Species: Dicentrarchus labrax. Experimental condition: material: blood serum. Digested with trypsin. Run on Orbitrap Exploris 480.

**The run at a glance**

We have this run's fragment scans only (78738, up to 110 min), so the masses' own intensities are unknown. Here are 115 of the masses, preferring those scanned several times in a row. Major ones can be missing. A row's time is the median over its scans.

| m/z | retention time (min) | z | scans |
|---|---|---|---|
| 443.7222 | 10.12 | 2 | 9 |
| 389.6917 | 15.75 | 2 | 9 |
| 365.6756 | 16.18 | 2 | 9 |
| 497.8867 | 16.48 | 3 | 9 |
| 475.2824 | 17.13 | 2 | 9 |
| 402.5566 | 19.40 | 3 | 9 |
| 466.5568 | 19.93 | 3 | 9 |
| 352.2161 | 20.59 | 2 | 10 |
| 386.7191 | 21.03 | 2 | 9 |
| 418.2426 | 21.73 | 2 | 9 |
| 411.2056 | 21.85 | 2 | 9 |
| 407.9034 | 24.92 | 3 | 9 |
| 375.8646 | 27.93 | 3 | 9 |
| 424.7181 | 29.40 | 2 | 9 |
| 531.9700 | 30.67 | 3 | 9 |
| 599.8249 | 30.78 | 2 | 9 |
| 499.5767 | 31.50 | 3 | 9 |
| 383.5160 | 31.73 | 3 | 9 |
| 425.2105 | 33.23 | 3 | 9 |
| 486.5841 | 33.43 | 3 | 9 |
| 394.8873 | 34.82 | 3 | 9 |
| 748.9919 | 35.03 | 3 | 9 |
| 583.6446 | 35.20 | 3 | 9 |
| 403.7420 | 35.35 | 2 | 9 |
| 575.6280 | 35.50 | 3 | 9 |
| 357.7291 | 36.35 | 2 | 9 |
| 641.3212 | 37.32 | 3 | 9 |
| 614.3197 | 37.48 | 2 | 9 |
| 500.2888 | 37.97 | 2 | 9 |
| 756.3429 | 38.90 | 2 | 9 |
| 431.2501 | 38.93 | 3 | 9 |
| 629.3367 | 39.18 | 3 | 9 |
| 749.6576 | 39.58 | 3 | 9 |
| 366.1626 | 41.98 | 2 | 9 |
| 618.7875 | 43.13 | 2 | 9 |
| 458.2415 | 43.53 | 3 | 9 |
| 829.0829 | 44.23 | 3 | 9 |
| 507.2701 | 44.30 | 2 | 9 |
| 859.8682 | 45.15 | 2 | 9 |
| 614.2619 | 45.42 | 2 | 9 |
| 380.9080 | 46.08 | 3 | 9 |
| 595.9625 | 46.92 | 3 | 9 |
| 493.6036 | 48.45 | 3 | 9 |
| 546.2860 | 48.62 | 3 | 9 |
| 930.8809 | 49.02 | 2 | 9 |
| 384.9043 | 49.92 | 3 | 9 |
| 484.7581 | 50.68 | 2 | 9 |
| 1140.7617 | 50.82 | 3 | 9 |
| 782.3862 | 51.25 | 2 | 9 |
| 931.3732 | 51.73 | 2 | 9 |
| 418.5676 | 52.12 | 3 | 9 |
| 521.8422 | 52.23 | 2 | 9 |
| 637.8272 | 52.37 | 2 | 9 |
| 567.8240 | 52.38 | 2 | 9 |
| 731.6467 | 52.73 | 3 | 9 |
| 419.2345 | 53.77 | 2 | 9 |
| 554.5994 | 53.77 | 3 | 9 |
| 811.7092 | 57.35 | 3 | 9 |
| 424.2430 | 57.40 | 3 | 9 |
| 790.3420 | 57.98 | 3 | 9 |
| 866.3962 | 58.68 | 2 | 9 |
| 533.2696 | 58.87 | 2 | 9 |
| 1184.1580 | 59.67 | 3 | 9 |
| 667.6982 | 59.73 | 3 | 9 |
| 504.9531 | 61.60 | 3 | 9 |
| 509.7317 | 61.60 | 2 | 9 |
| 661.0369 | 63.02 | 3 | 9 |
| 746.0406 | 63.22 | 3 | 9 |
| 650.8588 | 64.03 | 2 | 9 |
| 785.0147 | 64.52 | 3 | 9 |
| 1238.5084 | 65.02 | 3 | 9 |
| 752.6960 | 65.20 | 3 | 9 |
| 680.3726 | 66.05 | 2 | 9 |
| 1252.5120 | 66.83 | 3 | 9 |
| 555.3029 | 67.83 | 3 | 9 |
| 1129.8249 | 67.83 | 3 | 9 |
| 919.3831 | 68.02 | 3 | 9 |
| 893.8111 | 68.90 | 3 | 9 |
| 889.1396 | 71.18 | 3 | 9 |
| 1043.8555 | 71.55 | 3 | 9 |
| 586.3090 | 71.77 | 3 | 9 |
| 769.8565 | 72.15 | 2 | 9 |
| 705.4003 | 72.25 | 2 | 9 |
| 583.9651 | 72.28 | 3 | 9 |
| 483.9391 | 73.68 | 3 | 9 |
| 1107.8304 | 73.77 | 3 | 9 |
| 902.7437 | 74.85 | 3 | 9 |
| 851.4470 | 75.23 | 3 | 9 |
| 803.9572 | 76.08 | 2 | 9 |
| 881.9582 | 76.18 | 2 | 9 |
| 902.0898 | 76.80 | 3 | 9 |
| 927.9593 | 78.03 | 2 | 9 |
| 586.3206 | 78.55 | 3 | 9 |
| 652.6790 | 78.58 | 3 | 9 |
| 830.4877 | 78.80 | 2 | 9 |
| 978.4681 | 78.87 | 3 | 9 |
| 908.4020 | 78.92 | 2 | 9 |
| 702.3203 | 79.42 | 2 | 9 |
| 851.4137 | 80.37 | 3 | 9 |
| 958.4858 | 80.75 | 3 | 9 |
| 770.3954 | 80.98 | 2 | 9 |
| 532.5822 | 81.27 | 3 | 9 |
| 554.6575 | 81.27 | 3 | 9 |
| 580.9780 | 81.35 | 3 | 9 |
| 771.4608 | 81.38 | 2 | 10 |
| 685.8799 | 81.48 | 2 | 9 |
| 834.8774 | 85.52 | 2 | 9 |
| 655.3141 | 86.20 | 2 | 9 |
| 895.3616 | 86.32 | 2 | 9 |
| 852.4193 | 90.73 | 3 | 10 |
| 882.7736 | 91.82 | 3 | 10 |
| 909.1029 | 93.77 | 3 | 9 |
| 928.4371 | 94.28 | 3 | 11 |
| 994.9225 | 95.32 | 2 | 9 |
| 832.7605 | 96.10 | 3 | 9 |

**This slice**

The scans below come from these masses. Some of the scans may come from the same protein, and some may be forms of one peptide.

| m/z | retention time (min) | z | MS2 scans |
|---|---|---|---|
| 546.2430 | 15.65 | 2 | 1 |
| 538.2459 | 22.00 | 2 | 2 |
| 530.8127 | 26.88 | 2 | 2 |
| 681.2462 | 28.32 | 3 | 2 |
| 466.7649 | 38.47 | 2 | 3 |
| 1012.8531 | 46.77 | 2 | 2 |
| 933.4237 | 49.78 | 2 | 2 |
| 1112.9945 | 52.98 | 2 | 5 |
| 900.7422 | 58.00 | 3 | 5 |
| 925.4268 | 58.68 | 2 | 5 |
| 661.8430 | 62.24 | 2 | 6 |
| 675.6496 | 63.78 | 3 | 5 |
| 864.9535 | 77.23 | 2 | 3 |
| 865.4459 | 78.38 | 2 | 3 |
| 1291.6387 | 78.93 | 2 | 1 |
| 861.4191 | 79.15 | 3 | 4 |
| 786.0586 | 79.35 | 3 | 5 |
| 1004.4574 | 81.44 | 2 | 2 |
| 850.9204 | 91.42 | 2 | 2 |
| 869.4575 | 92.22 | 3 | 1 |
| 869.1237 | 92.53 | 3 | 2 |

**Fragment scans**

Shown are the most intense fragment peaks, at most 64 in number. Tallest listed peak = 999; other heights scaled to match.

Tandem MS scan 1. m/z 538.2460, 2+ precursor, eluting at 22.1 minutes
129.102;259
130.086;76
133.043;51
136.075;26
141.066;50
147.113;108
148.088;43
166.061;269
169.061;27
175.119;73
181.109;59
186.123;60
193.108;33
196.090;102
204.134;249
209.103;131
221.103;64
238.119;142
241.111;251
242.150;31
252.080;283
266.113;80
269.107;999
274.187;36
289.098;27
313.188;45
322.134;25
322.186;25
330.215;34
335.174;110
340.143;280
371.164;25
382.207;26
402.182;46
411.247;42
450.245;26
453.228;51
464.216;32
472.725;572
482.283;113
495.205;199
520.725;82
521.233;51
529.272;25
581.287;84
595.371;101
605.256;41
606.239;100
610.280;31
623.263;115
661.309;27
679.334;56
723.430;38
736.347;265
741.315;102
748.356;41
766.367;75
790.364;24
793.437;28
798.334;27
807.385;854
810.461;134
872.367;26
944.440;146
Hits:
- MHALQC[Carbamidomethyl]MGK [99%]
Ions assigned: 129.102 y(1)-H2O; 130.086 y(1)-NH3; 133.043 imm. C(cam); 147.113 y(1); 181.109 int(HA-CO); 186.123 y(2)-H2O; 204.134 y(2); 209.103 int(HA); 241.111 a(2); 242.150 int(LQ); 269.107 b(2); 289.098 int(QC[Carbamidomethyl]); 313.188 int(ALQ); 322.134 b(3)-H2O; 322.186 int(HAL); 335.174 y(3); 340.143 b(3); 371.164 b(6)²⁺; 402.182 int(LQC[Carbamidomethyl]); 450.245 int(HALQ); 453.228 b(4); 464.216 y(8)-NH3²⁺; 472.725 y(8)²⁺; 495.205 y(4); 581.287 b(5); 606.239 y(5)-NH3; 623.263 y(5); 736.347 y(6); 741.315 b(6); 790.364 y(7)-NH3; 807.385 y(7); 944.440 y(8)

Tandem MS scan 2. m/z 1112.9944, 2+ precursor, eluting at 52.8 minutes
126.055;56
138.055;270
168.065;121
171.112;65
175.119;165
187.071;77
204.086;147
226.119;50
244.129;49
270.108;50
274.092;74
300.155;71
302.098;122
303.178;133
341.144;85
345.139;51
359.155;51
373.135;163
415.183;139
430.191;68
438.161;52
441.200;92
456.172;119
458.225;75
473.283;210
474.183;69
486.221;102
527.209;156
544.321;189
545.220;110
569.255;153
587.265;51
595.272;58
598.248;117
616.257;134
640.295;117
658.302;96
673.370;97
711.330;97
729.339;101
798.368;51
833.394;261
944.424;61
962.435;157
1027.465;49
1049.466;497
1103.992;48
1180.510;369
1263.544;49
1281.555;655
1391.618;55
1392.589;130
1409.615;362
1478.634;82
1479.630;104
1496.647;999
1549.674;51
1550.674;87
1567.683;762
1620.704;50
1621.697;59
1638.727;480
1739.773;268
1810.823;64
Hits:
- IGEDATAASQTMSEC[Carbamidomethyl]EAGLQR [99%]
Ions assigned: 171.112 b(2); 175.119 y(1); 187.071 int(GE); 226.119 int(ATA-H2O); 244.129 int(ATA); 300.155 b(3); 302.098 int(GED); 303.178 y(2); 359.155 int(DATA); 373.135 int(GEDA); 415.183 b(4); 458.225 a(5); 473.283 y(4); 486.221 b(5); 544.321 y(5); 569.255 b(6)-H2O; 587.265 b(6); 640.295 b(7)-H2O; 658.302 b(7); 673.370 y(6); 711.330 b(8)-H2O; 729.339 b(8); 798.368 b(9)-H2O; 833.394 y(7); 944.424 b(10); 962.435 y(8); 1027.465 b(11)-H2O; 1049.466 y(9); 1103.992 parent-H2O²⁺; 1180.510 y(10); 1263.544 b(13); 1281.555 y(11); 1391.618 y(12)-H2O; 1392.589 b(14); 1409.615 y(12); 1478.634 y(13)-H2O; 1479.630 y(13)-NH3; 1496.647 y(13); 1549.674 y(14)-H2O; 1550.674 y(14)-H2O iso1; 1567.683 y(14); 1620.704 y(15)-H2O; 1621.697 y(15)-NH3; 1638.727 y(15); 1739.773 y(16); 1810.823 y(17)

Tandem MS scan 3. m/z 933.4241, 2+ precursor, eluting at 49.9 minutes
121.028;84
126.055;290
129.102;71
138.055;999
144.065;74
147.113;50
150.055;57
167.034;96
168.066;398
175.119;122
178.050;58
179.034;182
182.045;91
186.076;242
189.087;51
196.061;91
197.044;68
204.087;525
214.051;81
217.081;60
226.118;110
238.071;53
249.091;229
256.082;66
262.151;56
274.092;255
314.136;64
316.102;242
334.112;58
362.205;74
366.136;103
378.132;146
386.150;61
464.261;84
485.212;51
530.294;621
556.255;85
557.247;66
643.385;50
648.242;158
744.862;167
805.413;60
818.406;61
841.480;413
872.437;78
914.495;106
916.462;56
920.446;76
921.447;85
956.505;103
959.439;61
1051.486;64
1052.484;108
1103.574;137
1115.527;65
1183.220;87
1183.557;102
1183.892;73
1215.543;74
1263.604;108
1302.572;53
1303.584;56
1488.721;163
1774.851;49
Hits:
- TM[Oxidation]EPQC[Carbamidomethyl]FDPTLPASQK [99%]
Ions assigned: 129.102 y(1)-H2O; 147.113 y(1); 249.091 b(2); 314.136 b(3)-CH4SO; 362.205 y(3); 378.132 b(3); 386.150 int(PQC[Carbamidomethyl]); 530.294 y(5); 648.242 int(PQC[Carbamidomethyl]FD); 744.862 y(13)²⁺; 841.480 y(8); 956.505 y(9); 1103.574 y(10); 1263.604 y(11); 1488.721 y(13)

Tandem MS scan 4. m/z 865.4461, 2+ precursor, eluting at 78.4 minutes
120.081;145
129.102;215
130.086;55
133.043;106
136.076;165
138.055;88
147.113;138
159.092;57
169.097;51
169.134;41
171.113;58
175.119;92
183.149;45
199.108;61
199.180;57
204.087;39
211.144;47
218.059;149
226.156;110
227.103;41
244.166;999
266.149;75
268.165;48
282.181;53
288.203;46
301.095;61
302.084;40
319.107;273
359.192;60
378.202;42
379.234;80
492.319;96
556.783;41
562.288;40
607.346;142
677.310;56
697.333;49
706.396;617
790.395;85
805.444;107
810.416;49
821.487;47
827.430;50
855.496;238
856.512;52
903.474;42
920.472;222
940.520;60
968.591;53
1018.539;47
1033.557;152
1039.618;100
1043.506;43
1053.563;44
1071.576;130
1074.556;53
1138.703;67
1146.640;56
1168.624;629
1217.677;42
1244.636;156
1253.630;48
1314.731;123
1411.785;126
Hits:
- C[Carbamidomethyl]GTPPALIN[Deamidated]GYILDPK [99%]
Ions assigned: 129.102 y(1)-H2O; 130.086 y(1)-NH3; 133.043 a(1); 136.076 imm. Y; 147.113 y(1); 169.097 int(PA); 171.113 int(TP-CO); 199.108 int(TP); 218.059 b(2); 226.156 y(2)-H2O; 244.166 y(2); 266.149 int(PPA); 282.181 int(PAL); 301.095 b(3)-H2O; 319.107 b(3); 359.192 y(3); 379.234 int(PPAL); 492.319 int(PPALI); 607.346 int(PPALIN[Deamidated]); 697.333 b(7); 706.396 y(13)²⁺; 805.444 y(7); 810.416 b(8); 920.472 y(8); 1033.557 y(9); 1146.640 y(10); 1217.677 y(11); 1314.731 y(12); 1411.785 y(13)

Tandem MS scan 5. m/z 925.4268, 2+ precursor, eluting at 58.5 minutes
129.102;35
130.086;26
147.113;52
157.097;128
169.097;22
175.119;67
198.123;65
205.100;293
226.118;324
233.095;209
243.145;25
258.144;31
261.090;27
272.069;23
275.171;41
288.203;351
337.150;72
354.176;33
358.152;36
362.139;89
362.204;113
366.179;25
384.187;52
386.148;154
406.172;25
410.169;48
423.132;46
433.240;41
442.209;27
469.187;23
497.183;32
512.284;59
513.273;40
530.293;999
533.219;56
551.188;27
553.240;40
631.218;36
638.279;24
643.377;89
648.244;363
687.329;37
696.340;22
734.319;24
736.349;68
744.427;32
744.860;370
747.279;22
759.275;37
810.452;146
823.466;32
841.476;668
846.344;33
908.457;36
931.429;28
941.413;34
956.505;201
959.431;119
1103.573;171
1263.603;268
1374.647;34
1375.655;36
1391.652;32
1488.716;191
Compared with scan 3, this peptide measures about 15.99 Da lighter. The peaks in common include that scan's y(3), y(5), y(8), y(9), y(10), y(11), y(13) and y(13)²⁺. Shifted by that mass: scan 3's b(2) to 233.095, b(3) to 362.139.
Hits:
- TMEPQC[Carbamidomethyl]FDPTLPASQK [99%]
Ions assigned: 129.102 y(1)-H2O; 130.086 y(1)-NH3; 147.113 y(1); 169.097 int(PA); 198.123 int(PQ-CO); 205.100 a(2); 226.118 int(PQ); 233.095 b(2); 258.144 y(2)-NH3; 261.090 int(ME); 275.171 y(2); 362.139 b(3); 362.204 y(3); 384.187 int(PASQ); 386.148 int(PQC[Carbamidomethyl]); 423.132 int(C[Carbamidomethyl]FD); 433.240 y(4); 512.284 y(5)-H2O; 530.293 y(5); 533.219 int(PQC[Carbamidomethyl]F); 551.188 int(QC[Carbamidomethyl]FD); 643.377 y(6); 648.244 int(PQC[Carbamidomethyl]FD); 687.329 y(12)-H2O²⁺; 696.340 y(12)²⁺; 736.349 y(13)-NH3²⁺; 744.427 y(7); 744.860 y(13)²⁺; 747.279 b(6); 823.466 y(8)-H2O; 841.476 y(8); 956.505 y(9); 1103.573 y(10); 1263.603 y(11); 1374.647 y(12)-NH3; 1375.655 y(12)-NH3 iso1; 1391.652 y(12); 1488.716 y(13)

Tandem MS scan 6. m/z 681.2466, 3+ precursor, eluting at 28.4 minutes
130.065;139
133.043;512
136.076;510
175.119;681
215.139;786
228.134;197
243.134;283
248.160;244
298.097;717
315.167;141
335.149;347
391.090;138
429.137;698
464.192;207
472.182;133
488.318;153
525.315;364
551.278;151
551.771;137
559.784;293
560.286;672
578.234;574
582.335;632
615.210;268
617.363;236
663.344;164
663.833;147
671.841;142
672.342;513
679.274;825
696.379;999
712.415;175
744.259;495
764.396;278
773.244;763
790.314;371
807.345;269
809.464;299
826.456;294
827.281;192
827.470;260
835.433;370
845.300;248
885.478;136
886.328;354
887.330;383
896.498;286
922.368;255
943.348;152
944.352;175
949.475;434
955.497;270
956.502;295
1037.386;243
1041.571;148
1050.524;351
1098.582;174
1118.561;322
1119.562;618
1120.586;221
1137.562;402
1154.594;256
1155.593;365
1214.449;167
Hits:
- C[Carbamidomethyl]HMWETC[Carbamidomethyl]DDQTNEC[Carbamidomethyl]R [99%]
Ions assigned: 133.043 a(1); 175.119 y(1); 298.097 b(2); 335.149 y(2); 391.090 int(C[Carbamidomethyl]DD); 429.137 b(3); 464.192 y(3); 578.234 y(4); 615.210 b(4); 744.259 b(5); 790.314 y(6)-NH3; 807.345 y(6); 845.300 b(6); 922.368 y(7); 1037.386 y(8)
Looks chimeric with: HGC[Carbamidomethyl]C[Carbamidomethyl]SGGGLGGGSSINGPGPVR (3+), giving 525.315 y(5); 582.335 y(6); 696.379 y(7); 773.244 b(8); 809.464 y(8); 886.328 b(9); 896.498 y(9); 943.348 b(10); 1154.594 y(13)

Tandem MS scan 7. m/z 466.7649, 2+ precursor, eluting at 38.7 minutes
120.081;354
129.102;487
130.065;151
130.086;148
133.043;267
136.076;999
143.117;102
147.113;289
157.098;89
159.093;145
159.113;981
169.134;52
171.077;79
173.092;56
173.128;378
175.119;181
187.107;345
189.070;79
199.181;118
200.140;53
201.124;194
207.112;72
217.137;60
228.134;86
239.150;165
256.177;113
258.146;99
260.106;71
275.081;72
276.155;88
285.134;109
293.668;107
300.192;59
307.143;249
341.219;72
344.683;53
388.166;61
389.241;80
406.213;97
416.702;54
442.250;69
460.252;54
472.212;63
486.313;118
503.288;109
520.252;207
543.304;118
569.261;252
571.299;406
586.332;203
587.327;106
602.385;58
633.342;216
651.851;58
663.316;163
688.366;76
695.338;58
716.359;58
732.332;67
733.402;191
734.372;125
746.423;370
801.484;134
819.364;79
Hits:
- SVLLNVC[Carbamidomethyl]K [99%]
Ions assigned: 129.102 y(1)-H2O; 130.086 y(1)-NH3; 133.043 imm. C(cam); 147.113 y(1); 159.113 a(2); 187.107 b(2); 300.192 b(3); 307.143 y(2); 341.219 int(LLN); 406.213 y(3); 520.252 y(4); 633.342 y(5); 746.423 y(6)

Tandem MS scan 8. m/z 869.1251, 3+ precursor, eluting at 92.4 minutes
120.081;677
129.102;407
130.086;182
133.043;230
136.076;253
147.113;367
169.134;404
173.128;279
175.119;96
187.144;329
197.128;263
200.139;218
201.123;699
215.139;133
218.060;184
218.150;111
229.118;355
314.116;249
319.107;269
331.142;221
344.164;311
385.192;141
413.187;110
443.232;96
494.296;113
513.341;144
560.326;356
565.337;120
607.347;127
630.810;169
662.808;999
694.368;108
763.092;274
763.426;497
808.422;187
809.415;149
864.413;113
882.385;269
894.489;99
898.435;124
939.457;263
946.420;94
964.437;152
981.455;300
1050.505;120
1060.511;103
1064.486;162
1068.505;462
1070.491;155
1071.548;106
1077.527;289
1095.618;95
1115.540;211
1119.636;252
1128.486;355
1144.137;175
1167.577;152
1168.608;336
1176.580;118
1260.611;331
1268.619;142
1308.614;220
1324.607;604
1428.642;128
Against scan 4, the neutral mass is about 875.48 Da heavier. Recurring here: scan 4's b(2), b(3) and y(1). Moved by the same mass, divided by the ion's charge: that scan's y(2) to 1119.636 (y(10) here), y(13)²⁺ to 1144.137 (y(21)²⁺ here).
Hits:
- C[Carbamidomethyl]GTPPALIN[Deamidated]GYILDPKDIYLVGSK [60%]
Ions assigned: 129.102 y(1)-H2O; 130.086 y(1)-NH3; 133.043 a(1); 136.076 imm. Y; 147.113 y(1); 218.060 b(2); 319.107 b(3); 560.326 y(10)²⁺; 763.092 y(21)³⁺; 763.426 y(21)³⁺ iso1; 894.489 y(8); 964.437 b(10)-H2O; 1095.618 y(20)²⁺; 1119.636 y(10); 1128.486 b(11)-NH3; 1144.137 y(21)²⁺

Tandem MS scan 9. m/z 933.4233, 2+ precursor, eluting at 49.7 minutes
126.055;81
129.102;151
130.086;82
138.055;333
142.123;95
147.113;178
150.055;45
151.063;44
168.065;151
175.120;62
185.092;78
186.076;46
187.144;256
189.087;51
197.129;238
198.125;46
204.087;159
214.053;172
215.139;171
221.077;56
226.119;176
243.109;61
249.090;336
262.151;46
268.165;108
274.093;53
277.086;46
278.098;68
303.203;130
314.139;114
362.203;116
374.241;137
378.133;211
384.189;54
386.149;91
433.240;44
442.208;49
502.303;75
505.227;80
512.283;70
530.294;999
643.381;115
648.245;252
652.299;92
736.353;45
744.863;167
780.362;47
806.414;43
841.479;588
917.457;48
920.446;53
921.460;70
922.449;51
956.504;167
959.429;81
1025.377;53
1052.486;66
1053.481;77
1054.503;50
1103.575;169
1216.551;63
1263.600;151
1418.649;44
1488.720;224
Same precursor as scan 3 and at about the same time. The peaks in common include scan 3's y(3), y(5), y(8), y(9), y(10), y(11), y(13) and y(13)²⁺.
Hits:
- TM[Oxidation]EPQC[Carbamidomethyl]FDPTLPASQK [99%]
Ions assigned: 129.102 y(1)-H2O; 130.086 y(1)-NH3; 147.113 y(1); 185.092 b(2)-CH4SO; 187.144 int(TL-CO); 197.129 int(TL-H2O); 198.125 int(PQ-CO); 215.139 int(TL); 226.119 int(PQ); 249.090 b(2); 277.086 int(M[Oxidation]E); 362.203 y(3); 378.133 b(3); 384.189 int(PASQ); 386.149 int(PQC[Carbamidomethyl]); 433.240 y(4); 512.283 y(5)-H2O; 530.294 y(5); 643.381 y(6); 648.245 int(PQC[Carbamidomethyl]FD); 736.353 y(13)-NH3²⁺; 744.863 y(13)²⁺; 841.479 y(8); 956.504 y(9); 1025.377 b(8); 1103.575 y(10); 1263.600 y(11); 1488.720 y(13)

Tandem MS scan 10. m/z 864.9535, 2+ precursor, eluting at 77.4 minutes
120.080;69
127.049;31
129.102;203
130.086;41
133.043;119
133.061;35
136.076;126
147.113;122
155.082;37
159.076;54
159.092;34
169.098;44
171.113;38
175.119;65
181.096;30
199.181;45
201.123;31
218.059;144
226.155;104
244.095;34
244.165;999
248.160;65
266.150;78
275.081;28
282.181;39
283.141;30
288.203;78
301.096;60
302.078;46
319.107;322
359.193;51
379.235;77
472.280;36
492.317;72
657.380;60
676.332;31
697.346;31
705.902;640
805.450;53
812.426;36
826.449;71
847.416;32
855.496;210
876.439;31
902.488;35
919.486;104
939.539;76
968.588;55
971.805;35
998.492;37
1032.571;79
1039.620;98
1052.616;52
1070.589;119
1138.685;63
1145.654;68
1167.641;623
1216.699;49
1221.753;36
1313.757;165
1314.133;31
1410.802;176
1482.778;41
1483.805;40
Compared with scan 4, the neutral mass is about 0.99 Da lighter. Recurring here: that scan's b(2), b(3), b(7), y(1), y(2), y(3) and y(7). Moved by the same mass: that scan's y(8) to 919.486, y(9) to 1032.571, y(10) to 1145.654, y(11) to 1216.699, y(12) to 1313.757.
Hits:
- C[Carbamidomethyl]GTPPALINGYILDPK [99%]
Ions assigned: 129.102 y(1)-H2O; 130.086 y(1)-NH3; 133.043 a(1); 136.076 imm. Y; 147.113 y(1); 159.076 int(GT); 169.098 int(PA); 218.059 b(2); 226.155 y(2)-H2O; 244.165 y(2); 266.150 int(PPA); 282.181 int(PAL); 301.096 b(3)-H2O; 319.107 b(3); 359.193 y(3); 379.235 int(PPAL); 472.280 y(4); 492.317 int(PPALI); 657.380 y(12)²⁺; 697.346 b(7); 705.902 y(13)²⁺; 805.450 y(7); 919.486 y(8); 1032.571 y(9); 1145.654 y(10); 1216.699 y(11); 1313.757 y(12); 1410.802 y(13)

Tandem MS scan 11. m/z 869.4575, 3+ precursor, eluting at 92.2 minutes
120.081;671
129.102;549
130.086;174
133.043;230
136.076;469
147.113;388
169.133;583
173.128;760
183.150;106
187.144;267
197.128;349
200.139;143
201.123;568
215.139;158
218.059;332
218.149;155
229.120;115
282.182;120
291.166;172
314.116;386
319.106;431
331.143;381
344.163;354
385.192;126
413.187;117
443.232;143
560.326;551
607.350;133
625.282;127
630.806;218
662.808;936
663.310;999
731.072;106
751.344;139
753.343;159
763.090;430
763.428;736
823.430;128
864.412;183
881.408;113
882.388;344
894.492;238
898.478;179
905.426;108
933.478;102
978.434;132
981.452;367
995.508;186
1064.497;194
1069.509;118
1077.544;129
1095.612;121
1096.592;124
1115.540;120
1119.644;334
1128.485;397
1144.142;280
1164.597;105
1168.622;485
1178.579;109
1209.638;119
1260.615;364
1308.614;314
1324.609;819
Hits:
- C[Carbamidomethyl]GTPPALIN[Deamidated]GYILDPKDIYLVGSK picked at isotope +1 [70%]
Ions assigned: 129.102 y(1)-H2O; 130.086 y(1)-NH3; 133.043 a(1); 136.076 imm. Y; 147.113 y(1); 218.059 b(2); 282.182 int(PAL); 291.166 y(3); 319.106 b(3); 560.326 y(10)²⁺; 763.090 y(21)³⁺; 763.428 y(21)³⁺ iso1; 894.492 y(8); 898.478 y(16)²⁺; 1095.612 y(20)²⁺; 1119.644 y(10); 1144.142 y(21)²⁺

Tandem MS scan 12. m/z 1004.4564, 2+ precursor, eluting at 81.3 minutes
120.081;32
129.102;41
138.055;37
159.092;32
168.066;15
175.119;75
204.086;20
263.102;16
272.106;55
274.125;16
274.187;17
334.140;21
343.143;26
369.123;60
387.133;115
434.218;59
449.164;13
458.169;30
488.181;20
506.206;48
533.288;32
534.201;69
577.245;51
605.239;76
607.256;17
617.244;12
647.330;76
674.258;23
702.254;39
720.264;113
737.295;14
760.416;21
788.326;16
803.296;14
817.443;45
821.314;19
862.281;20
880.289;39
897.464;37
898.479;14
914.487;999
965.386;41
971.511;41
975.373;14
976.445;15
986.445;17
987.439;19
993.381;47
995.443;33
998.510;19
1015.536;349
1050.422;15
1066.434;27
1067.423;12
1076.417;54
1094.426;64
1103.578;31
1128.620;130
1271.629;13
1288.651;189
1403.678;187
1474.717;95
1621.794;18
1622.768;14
Hits:
- C[Pyro-carbamidomethyl]KDFADC[Carbamidomethyl]LTPGLNVC[Carbamidomethyl]VR [75%]
Ions assigned: 120.081 imm. F; 175.119 y(1); 263.102 int(DF); 272.106 b(2); 274.125 int(C[Carbamidomethyl]L); 274.187 y(2); 334.140 int(DFA); 369.123 b(3)-H2O; 387.133 b(3); 434.218 y(3); 449.164 int(DFAD); 506.206 a(4); 533.288 y(4); 534.201 b(4); 577.245 a(5); 605.239 b(5); 647.330 y(5); 702.254 b(6)-H2O; 720.264 b(6); 760.416 y(6); 817.443 y(7); 862.281 b(7)-H2O; 880.289 b(7); 897.464 y(8)-NH3; 914.487 y(8); 965.386 a(8); 975.373 b(8)-H2O; 993.381 b(8); 998.510 y(9)-NH3; 1015.536 y(9); 1066.434 a(9); 1076.417 b(9)-H2O; 1094.426 b(9); 1128.620 y(10); 1271.629 y(11)-NH3; 1288.651 y(11); 1403.678 y(12); 1474.717 y(13); 1621.794 y(14)

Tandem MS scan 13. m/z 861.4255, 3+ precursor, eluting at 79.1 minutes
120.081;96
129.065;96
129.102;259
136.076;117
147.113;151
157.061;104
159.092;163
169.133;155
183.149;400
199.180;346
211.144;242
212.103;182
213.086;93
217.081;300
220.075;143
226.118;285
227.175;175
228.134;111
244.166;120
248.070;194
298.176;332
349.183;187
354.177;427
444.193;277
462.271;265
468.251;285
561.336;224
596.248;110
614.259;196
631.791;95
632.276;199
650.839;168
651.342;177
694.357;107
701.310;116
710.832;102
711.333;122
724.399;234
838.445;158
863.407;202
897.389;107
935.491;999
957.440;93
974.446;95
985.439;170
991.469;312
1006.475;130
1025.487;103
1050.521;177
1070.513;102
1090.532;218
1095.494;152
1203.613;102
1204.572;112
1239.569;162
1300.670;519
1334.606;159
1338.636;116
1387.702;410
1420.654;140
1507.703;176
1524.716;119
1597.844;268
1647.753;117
Hits:
- C[Carbamidomethyl]SPVSTPQQPISPLVQC[Carbamidomethyl]QLWEK [99%]
Ions assigned: 129.102 y(1)-H2O; 147.113 y(1); 159.092 imm. W; 220.075 a(2); 248.070 b(2); 298.176 int(PIS); 354.177 int(PQQ); 444.193 b(4); 614.259 b(6)-H2O; 632.276 b(6); 650.839 y(10)²⁺; 651.342 int(PQQPIS); 694.357 y(11)²⁺; 863.407 y(6); 957.440 a(9); 974.446 y(7)-NH3; 985.439 b(9); 991.469 y(7); 1090.532 y(8); 1203.613 y(9); 1300.670 y(10); 1387.702 y(11); 1597.844 y(13)
Looks chimeric with: TDLNFENLKGGDDLDPNYVLSSR (3+), giving 217.081 b(2); 349.183 y(3); 561.336 y(5); 724.399 y(6); 838.445 y(7); 935.491 y(8); 1050.521 y(9); 1507.703 y(14); 1647.753 b(15)

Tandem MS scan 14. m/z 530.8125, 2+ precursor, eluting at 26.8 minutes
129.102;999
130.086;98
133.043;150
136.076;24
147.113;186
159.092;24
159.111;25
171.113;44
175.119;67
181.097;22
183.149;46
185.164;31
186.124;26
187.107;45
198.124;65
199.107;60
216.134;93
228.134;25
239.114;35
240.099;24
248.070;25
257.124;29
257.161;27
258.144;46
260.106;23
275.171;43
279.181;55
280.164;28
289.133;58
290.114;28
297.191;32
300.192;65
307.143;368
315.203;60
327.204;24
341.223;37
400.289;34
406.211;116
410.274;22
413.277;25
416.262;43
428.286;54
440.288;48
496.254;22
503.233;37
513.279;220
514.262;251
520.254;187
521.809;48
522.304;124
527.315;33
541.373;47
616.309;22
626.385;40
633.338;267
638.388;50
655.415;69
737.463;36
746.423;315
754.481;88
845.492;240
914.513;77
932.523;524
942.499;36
Against scan 7, the neutral mass is about 128.10 Da heavier. The peaks in common include scan 7's y(1), y(2), y(3), y(4), y(5) and y(6). Moved by the same mass: scan 7's b(2) to 315.203 (b(3) here), b(3) to 428.286 (b(4) here).
Hits:
- KSVLLNVC[Carbamidomethyl]K [99%]
Ions assigned: 129.102 y(1)-H2O; 130.086 y(1)-NH3; 133.043 imm. C(cam); 147.113 y(1); 159.111 int(SV-CO); 187.107 int(SV); 198.124 b(2)-H2O; 199.107 b(2)-NH3; 216.134 b(2); 228.134 int(LN); 260.106 int(VC[Carbamidomethyl]); 289.133 y(2)-H2O; 290.114 y(2)-NH3; 297.191 b(3)-H2O; 300.192 int(SVL); 307.143 y(2); 315.203 b(3); 327.204 int(LNV); 400.289 a(4); 406.211 y(3); 410.274 b(4)-H2O; 413.277 int(SVLL); 428.286 b(4); 440.288 int(VLLN); 503.233 y(4)-NH3; 520.254 y(4); 521.809 parent-H2O²⁺; 522.304 parent-NH3²⁺; 541.373 b(5); 616.309 y(5)-NH3; 633.338 y(5); 638.388 b(6)-NH3; 655.415 b(6); 746.423 y(6); 754.481 b(7); 845.492 y(7); 914.513 b(8); 932.523 y(8)

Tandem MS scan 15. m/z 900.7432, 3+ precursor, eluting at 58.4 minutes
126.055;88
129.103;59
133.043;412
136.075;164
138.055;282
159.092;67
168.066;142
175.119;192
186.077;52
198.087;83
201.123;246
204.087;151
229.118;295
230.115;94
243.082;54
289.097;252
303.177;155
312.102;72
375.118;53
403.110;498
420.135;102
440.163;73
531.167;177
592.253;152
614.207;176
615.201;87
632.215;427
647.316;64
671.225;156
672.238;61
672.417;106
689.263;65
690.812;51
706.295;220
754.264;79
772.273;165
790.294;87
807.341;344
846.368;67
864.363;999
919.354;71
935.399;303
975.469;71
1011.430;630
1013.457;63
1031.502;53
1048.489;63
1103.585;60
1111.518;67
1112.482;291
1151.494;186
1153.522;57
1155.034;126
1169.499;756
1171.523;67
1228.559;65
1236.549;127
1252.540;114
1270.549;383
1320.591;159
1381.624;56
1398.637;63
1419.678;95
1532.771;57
Hits:
- VEYSC[Carbamidomethyl]TSGFHLVGNTIQC[Carbamidomethyl]TENQR [99%]
Ions assigned: 133.043 imm. C(cam); 136.075 imm. Y; 175.119 y(1); 201.123 a(2); 229.118 b(2); 303.177 y(2); 647.316 y(5); 690.812 b(12)²⁺; 807.341 y(6); 935.399 y(7); 1031.502 y(18)²⁺; 1048.489 y(8); 1111.518 y(19)²⁺; 1155.034 y(20)²⁺; 1236.549 y(21)²⁺; 1320.591 y(11); 1419.678 y(12); 1532.771 y(13)

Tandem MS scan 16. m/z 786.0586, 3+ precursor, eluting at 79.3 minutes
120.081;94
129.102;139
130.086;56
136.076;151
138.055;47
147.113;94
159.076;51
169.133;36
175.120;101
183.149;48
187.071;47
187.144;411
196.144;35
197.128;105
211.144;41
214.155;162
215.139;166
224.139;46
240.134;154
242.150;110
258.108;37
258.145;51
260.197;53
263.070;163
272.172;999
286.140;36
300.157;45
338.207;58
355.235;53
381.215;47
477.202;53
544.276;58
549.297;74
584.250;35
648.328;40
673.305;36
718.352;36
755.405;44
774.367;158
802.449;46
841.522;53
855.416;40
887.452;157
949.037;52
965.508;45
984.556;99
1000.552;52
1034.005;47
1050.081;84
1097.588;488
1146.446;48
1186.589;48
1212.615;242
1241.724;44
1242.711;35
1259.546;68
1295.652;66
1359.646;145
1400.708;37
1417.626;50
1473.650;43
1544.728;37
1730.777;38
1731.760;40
Hits:
- QLLGEATIIC[Carbamidomethyl]DSSLHFSPDPR [90%]
Ions assigned: 120.081 imm. F; 175.120 y(1); 214.155 a(2); 224.139 b(2)-H2O; 242.150 b(2); 258.108 int(GEA); 272.172 y(2); 300.157 int(LGE); 338.207 b(3)-NH3; 355.235 b(3); 718.352 y(6); 855.416 y(7); 1034.005 b(19)-H2O²⁺; 1417.626 y(12)

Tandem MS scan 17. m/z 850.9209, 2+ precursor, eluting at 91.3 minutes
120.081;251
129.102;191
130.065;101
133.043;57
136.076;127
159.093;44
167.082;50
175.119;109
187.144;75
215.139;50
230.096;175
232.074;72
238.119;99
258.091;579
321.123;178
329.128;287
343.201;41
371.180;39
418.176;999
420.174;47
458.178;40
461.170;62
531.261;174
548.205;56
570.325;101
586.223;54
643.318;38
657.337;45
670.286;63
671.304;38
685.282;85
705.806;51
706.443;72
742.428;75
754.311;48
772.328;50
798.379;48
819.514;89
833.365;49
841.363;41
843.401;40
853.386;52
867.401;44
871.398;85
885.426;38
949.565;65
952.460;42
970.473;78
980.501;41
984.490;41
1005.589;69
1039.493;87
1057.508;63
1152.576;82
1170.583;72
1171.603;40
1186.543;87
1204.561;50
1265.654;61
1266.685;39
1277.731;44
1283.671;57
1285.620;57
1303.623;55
Hits:
- C[Pyro-carbamidomethyl]KGEQVSVVSILPC[Carbamidomethyl]AA [70%]
Ions assigned: 133.043 imm. C(cam); 230.096 int(PC[Carbamidomethyl]-CO); 232.074 int(C[Carbamidomethyl]A); 258.091 int(PC[Carbamidomethyl]); 321.123 y(3); 329.128 b(3); 418.176 y(4); 531.261 y(5); 586.223 b(5); 754.311 b(7)-H2O; 772.328 b(7); 843.401 a(8); 853.386 b(8)-H2O; 871.398 b(8); 952.460 b(9)-H2O; 970.473 b(9); 1039.493 b(10)-H2O; 1057.508 b(10); 1152.576 b(11)-H2O; 1170.583 b(11); 1265.654 b(12)-H2O; 1283.671 b(12)

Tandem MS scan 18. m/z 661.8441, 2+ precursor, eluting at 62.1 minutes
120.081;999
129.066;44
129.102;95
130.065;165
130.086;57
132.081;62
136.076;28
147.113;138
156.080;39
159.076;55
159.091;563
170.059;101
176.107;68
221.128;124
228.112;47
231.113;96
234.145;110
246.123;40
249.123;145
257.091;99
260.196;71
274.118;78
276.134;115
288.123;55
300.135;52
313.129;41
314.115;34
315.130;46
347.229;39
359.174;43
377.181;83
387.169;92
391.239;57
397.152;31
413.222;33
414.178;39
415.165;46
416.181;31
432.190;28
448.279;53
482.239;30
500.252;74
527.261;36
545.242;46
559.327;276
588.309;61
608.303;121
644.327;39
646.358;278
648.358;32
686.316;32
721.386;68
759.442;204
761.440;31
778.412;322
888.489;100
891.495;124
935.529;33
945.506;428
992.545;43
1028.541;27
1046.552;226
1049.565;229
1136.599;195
Hits:
- WSGTLGLC[Carbamidomethyl]TISK [99%]
Ions assigned: 129.102 y(1)-H2O; 130.086 y(1)-NH3; 147.113 y(1); 159.091 imm. W; 234.145 y(2); 246.123 a(2); 274.118 b(2); 313.129 b(3)-H2O; 347.229 y(3); 414.178 b(4)-H2O; 432.190 b(4); 448.279 y(4); 527.261 b(5)-H2O; 608.303 y(5); 721.386 y(6); 778.412 y(7); 891.495 y(8); 992.545 y(9); 1049.565 y(10); 1136.599 y(11)

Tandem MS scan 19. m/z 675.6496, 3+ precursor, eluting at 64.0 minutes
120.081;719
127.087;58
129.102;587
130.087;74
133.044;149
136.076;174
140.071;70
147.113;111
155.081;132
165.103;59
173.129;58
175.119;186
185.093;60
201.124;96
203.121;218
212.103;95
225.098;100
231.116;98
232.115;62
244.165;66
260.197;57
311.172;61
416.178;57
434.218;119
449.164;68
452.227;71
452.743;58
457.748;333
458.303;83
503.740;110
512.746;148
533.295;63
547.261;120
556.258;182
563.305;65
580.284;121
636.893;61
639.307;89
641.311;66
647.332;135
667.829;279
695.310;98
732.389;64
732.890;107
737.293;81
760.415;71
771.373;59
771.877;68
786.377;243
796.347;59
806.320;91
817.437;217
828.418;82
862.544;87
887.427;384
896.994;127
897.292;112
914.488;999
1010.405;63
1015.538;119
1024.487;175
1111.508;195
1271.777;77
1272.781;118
Hits:
- C[Carbamidomethyl]KDFADC[Carbamidomethyl]LTPGLNVC[Carbamidomethyl]VR [99%]
Ions assigned: 120.081 imm. F; 133.044 a(1); 175.119 y(1); 434.218 y(3); 449.164 b(7)²⁺; 457.748 y(8)²⁺; 641.311 int(PGLNVC[Carbamidomethyl]); 647.332 y(5); 737.293 b(6); 760.415 y(6); 817.437 y(7); 914.488 y(8); 1010.405 b(8); 1015.538 y(9)

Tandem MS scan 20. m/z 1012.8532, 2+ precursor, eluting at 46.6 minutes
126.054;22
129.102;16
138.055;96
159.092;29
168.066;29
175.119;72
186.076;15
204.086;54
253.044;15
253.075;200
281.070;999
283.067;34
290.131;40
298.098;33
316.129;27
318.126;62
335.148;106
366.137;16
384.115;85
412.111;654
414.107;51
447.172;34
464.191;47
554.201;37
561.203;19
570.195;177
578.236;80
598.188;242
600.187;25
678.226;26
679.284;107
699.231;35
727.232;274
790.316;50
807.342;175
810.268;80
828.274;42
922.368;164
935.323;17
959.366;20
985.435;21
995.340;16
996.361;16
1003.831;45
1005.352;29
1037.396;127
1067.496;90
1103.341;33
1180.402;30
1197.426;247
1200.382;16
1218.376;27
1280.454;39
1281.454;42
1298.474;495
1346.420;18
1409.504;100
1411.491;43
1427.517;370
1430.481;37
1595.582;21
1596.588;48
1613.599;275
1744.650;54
Compared with scan 6, the neutral mass is about 17.03 Da lighter. The peaks in common include scan 6's y(1), y(2), y(3), y(4), y(6), y(7) and y(8). Shifted by that mass: scan 6's b(2) to 281.070, b(3) to 412.111, b(4) to 598.188, b(5) to 727.232, b(6) to 828.274.
Hits:
- C[Pyro-carbamidomethyl]HMWETC[Carbamidomethyl]DDQTNEC[Carbamidomethyl]R [75%]
Ions assigned: 159.092 imm. W; 175.119 y(1); 253.075 a(2); 281.070 b(2); 316.129 int(WE); 318.126 y(2)-NH3; 335.148 y(2); 384.115 a(3); 412.111 b(3); 447.172 int(MWE); 464.191 y(3); 561.203 y(4)-NH3; 570.195 a(4); 578.236 y(4); 598.188 b(4); 679.284 y(5); 727.232 b(5); 790.316 y(6)-NH3; 807.342 y(6); 810.268 b(6)-H2O; 828.274 b(6); 922.368 y(7); 1037.396 y(8); 1103.341 b(8); 1180.402 y(9)-NH3; 1197.426 y(9); 1280.454 y(10)-H2O; 1281.454 y(10)-NH3; 1298.474 y(10); 1346.420 b(10); 1409.504 y(11)-H2O; 1427.517 y(11); 1595.582 y(12)-H2O; 1613.599 y(12); 1744.650 y(13)

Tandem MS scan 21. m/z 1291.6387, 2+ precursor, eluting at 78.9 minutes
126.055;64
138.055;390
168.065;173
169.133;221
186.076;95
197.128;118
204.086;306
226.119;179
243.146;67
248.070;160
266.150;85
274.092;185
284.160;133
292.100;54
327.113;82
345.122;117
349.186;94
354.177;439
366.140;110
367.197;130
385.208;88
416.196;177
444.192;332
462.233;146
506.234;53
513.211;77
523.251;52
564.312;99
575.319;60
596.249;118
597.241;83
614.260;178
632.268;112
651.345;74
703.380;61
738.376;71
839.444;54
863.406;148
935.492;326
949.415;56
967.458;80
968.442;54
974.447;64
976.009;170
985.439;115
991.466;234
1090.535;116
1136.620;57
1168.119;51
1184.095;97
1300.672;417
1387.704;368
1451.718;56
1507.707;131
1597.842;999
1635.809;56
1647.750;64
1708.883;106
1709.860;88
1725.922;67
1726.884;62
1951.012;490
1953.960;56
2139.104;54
The same neutral mass as scan 13, at another charge and at about the same time. Recurring here: that scan's b(6), b(9), y(6), y(7), y(8), y(10), y(11) and y(13).
Hits:
- C[Carbamidomethyl]SPVSTPQQPISPLVQC[Carbamidomethyl]QLWEK [99%]
Ions assigned: 169.133 int(PV-CO); 197.128 int(PV); 226.119 int(PQ); 248.070 b(2); 266.150 int(SPV-H2O); 284.160 int(SPV); 327.113 b(3)-H2O; 345.122 b(3); 354.177 int(PQQ); 385.208 int(PVST); 416.196 a(4); 444.192 b(4); 462.233 y(3); 513.211 b(5)-H2O; 564.312 int(PQQPI); 575.319 y(4); 614.260 b(6)-H2O; 632.268 b(6); 651.345 int(PQQPIS); 703.380 y(5); 863.406 y(6); 974.447 y(7)-NH3; 976.009 y(16)²⁺; 985.439 b(9); 991.466 y(7); 1090.535 y(8); 1168.119 y(20)²⁺; 1300.672 y(10); 1387.704 y(11); 1597.842 y(13); 1708.883 y(14)-NH3; 1951.012 y(16); 2139.104 y(18)

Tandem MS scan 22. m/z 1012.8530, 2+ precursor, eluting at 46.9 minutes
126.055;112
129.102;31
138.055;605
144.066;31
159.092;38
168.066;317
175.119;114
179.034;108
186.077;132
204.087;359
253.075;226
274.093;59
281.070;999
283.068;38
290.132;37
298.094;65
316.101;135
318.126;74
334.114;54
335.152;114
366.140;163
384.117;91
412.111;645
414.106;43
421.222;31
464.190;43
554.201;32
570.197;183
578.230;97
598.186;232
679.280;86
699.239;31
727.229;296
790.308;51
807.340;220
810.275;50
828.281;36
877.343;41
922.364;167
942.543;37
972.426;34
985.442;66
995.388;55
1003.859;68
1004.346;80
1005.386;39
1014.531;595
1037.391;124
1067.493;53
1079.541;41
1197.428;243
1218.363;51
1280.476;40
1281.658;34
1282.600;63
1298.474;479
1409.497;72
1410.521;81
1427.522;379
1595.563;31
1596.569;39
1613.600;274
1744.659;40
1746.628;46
Relative to scan 6, the neutral mass is about 17.03 Da lighter. Shared peaks include scan 6's y(1), y(2), y(3), y(4), y(6), y(7) and y(8). Shifted by that mass: scan 6's b(2) to 281.070, b(3) to 412.111, b(4) to 598.186, b(5) to 727.229, b(6) to 828.281.
Hits:
- C[Pyro-carbamidomethyl]HMWETC[Carbamidomethyl]DDQTNEC[Carbamidomethyl]R [75%]
Ions assigned: 159.092 imm. W; 175.119 y(1); 253.075 a(2); 281.070 b(2); 318.126 y(2)-NH3; 335.152 y(2); 384.117 a(3); 412.111 b(3); 464.190 y(3); 570.197 a(4); 578.230 y(4); 598.186 b(4); 679.280 y(5); 699.239 a(5); 727.229 b(5); 790.308 y(6)-NH3; 807.340 y(6); 810.275 b(6)-H2O; 828.281 b(6); 922.364 y(7); 1003.859 parent-H2O²⁺; 1004.346 parent-NH3²⁺; 1037.391 y(8); 1197.428 y(9); 1218.363 b(9); 1280.476 y(10)-H2O; 1298.474 y(10); 1409.497 y(11)-H2O; 1427.522 y(11); 1595.563 y(12)-H2O; 1596.569 y(12)-NH3; 1613.600 y(12); 1744.659 y(13)

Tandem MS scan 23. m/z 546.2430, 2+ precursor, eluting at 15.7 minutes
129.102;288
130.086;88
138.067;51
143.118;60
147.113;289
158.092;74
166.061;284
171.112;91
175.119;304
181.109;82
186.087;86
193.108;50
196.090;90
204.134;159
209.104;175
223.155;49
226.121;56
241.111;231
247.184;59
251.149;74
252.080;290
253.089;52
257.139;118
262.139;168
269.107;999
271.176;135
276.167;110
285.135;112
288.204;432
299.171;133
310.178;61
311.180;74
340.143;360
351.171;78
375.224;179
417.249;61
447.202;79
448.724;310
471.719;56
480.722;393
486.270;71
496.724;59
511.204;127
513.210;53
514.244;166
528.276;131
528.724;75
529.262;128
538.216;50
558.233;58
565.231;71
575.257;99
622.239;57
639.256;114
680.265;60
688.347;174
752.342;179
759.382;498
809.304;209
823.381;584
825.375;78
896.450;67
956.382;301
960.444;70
Compared with scan 1, the neutral mass is about 15.99 Da heavier. Recurring here: that scan's b(2), b(3), y(1) and y(2). Shifted by that mass: that scan's y(3) to 351.171, y(4) to 511.204, y(5) to 639.256, y(6) to 752.342, y(7) to 823.381.
Hits:
- MHALQC[Carbamidomethyl]M[Oxidation]GK [99%]
Ions assigned: 129.102 y(1)-H2O; 130.086 y(1)-NH3; 147.113 y(1); 204.134 y(2); 241.111 a(2); 269.107 b(2); 340.143 b(3); 351.171 y(3); 447.202 y(4)-CH4SO; 448.724 y(8)-CH4SO²⁺; 480.722 y(8)²⁺; 511.204 y(4); 514.244 parent-CH4SO²⁺; 575.257 y(5)-CH4SO; 622.239 y(5)-NH3; 639.256 y(5); 688.347 y(6)-CH4SO; 752.342 y(6); 759.382 y(7)-CH4SO; 823.381 y(7); 960.444 y(8)

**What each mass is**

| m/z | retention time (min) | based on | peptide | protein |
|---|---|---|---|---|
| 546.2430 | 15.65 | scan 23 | MHALQC[Carbamidomethyl]M[Oxidation]GK | c7a |
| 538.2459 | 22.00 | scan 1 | MHALQC[Carbamidomethyl]MGK | c7a |
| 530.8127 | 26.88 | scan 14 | KSVLLNVC[Carbamidomethyl]K | c7a |
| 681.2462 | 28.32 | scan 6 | C[Carbamidomethyl]HMWETC[Carbamidomethyl]DDQTNEC[Carbamidomethyl]R | c7a |
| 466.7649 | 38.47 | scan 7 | SVLLNVC[Carbamidomethyl]K | c7a |
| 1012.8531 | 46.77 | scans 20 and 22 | C[Pyro-carbamidomethyl]HMWETC[Carbamidomethyl]DDQTNEC[Carbamidomethyl]R (uncertain) | c7a, if the peptide is right |
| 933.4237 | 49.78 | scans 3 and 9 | TM[Oxidation]EPQC[Carbamidomethyl]FDPTLPASQK | c7a |
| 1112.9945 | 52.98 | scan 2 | IGEDATAASQTMSEC[Carbamidomethyl]EAGLQR | c7a |
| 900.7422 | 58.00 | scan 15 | VEYSC[Carbamidomethyl]TSGFHLVGNTIQC[Carbamidomethyl]TENQR | c7a |
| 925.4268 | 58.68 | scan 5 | TMEPQC[Carbamidomethyl]FDPTLPASQK | c7a |
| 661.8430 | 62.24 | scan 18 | WSGTLGLC[Carbamidomethyl]TISK | c7a |
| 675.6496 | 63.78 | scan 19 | C[Carbamidomethyl]KDFADC[Carbamidomethyl]LTPGLNVC[Carbamidomethyl]VR | c7a |
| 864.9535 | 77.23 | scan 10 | C[Carbamidomethyl]GTPPALINGYILDPK | c7a |
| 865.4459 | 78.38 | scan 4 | C[Carbamidomethyl]GTPPALIN[Deamidated]GYILDPK | c7a |
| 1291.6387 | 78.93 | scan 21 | C[Carbamidomethyl]SPVSTPQQPISPLVQC[Carbamidomethyl]QLWEK | c7a |
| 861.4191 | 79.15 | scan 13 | C[Carbamidomethyl]SPVSTPQQPISPLVQC[Carbamidomethyl]QLWEK | c7a |
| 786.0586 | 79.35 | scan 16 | QLLGEATIIC[Carbamidomethyl]DSSLHFSPDPR | c7a |
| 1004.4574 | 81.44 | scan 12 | C[Pyro-carbamidomethyl]KDFADC[Carbamidomethyl]LTPGLNVC[Carbamidomethyl]VR (uncertain) | c7a, if the peptide is right |
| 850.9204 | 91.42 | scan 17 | C[Pyro-carbamidomethyl]KGEQVSVVSILPC[Carbamidomethyl]AA (uncertain) | c7a, if the peptide is right |
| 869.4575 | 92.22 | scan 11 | C[Carbamidomethyl]GTPPALIN[Deamidated]GYILDPKDIYLVGSK picked at isotope +1 (uncertain) | c7a, if the peptide is right |
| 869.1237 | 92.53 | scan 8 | C[Carbamidomethyl]GTPPALIN[Deamidated]GYILDPKDIYLVGSK (uncertain) | c7a, if the peptide is right |

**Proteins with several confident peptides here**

- Scans 1, 2, 3, 4, 5, 6, 7, 9, 10, 13, 14, 15, 16, 18, 19, 21 and 23: 12 peptides of Complement component C7 (c7a, A0A8C4GTQ5). These scans cover residues 551-582, 591-625, 659-679, 683-704, 733-750 and 773-825 of its 841 residues. Scans 8, 11, 12, 17, 20 and 22 may belong here too.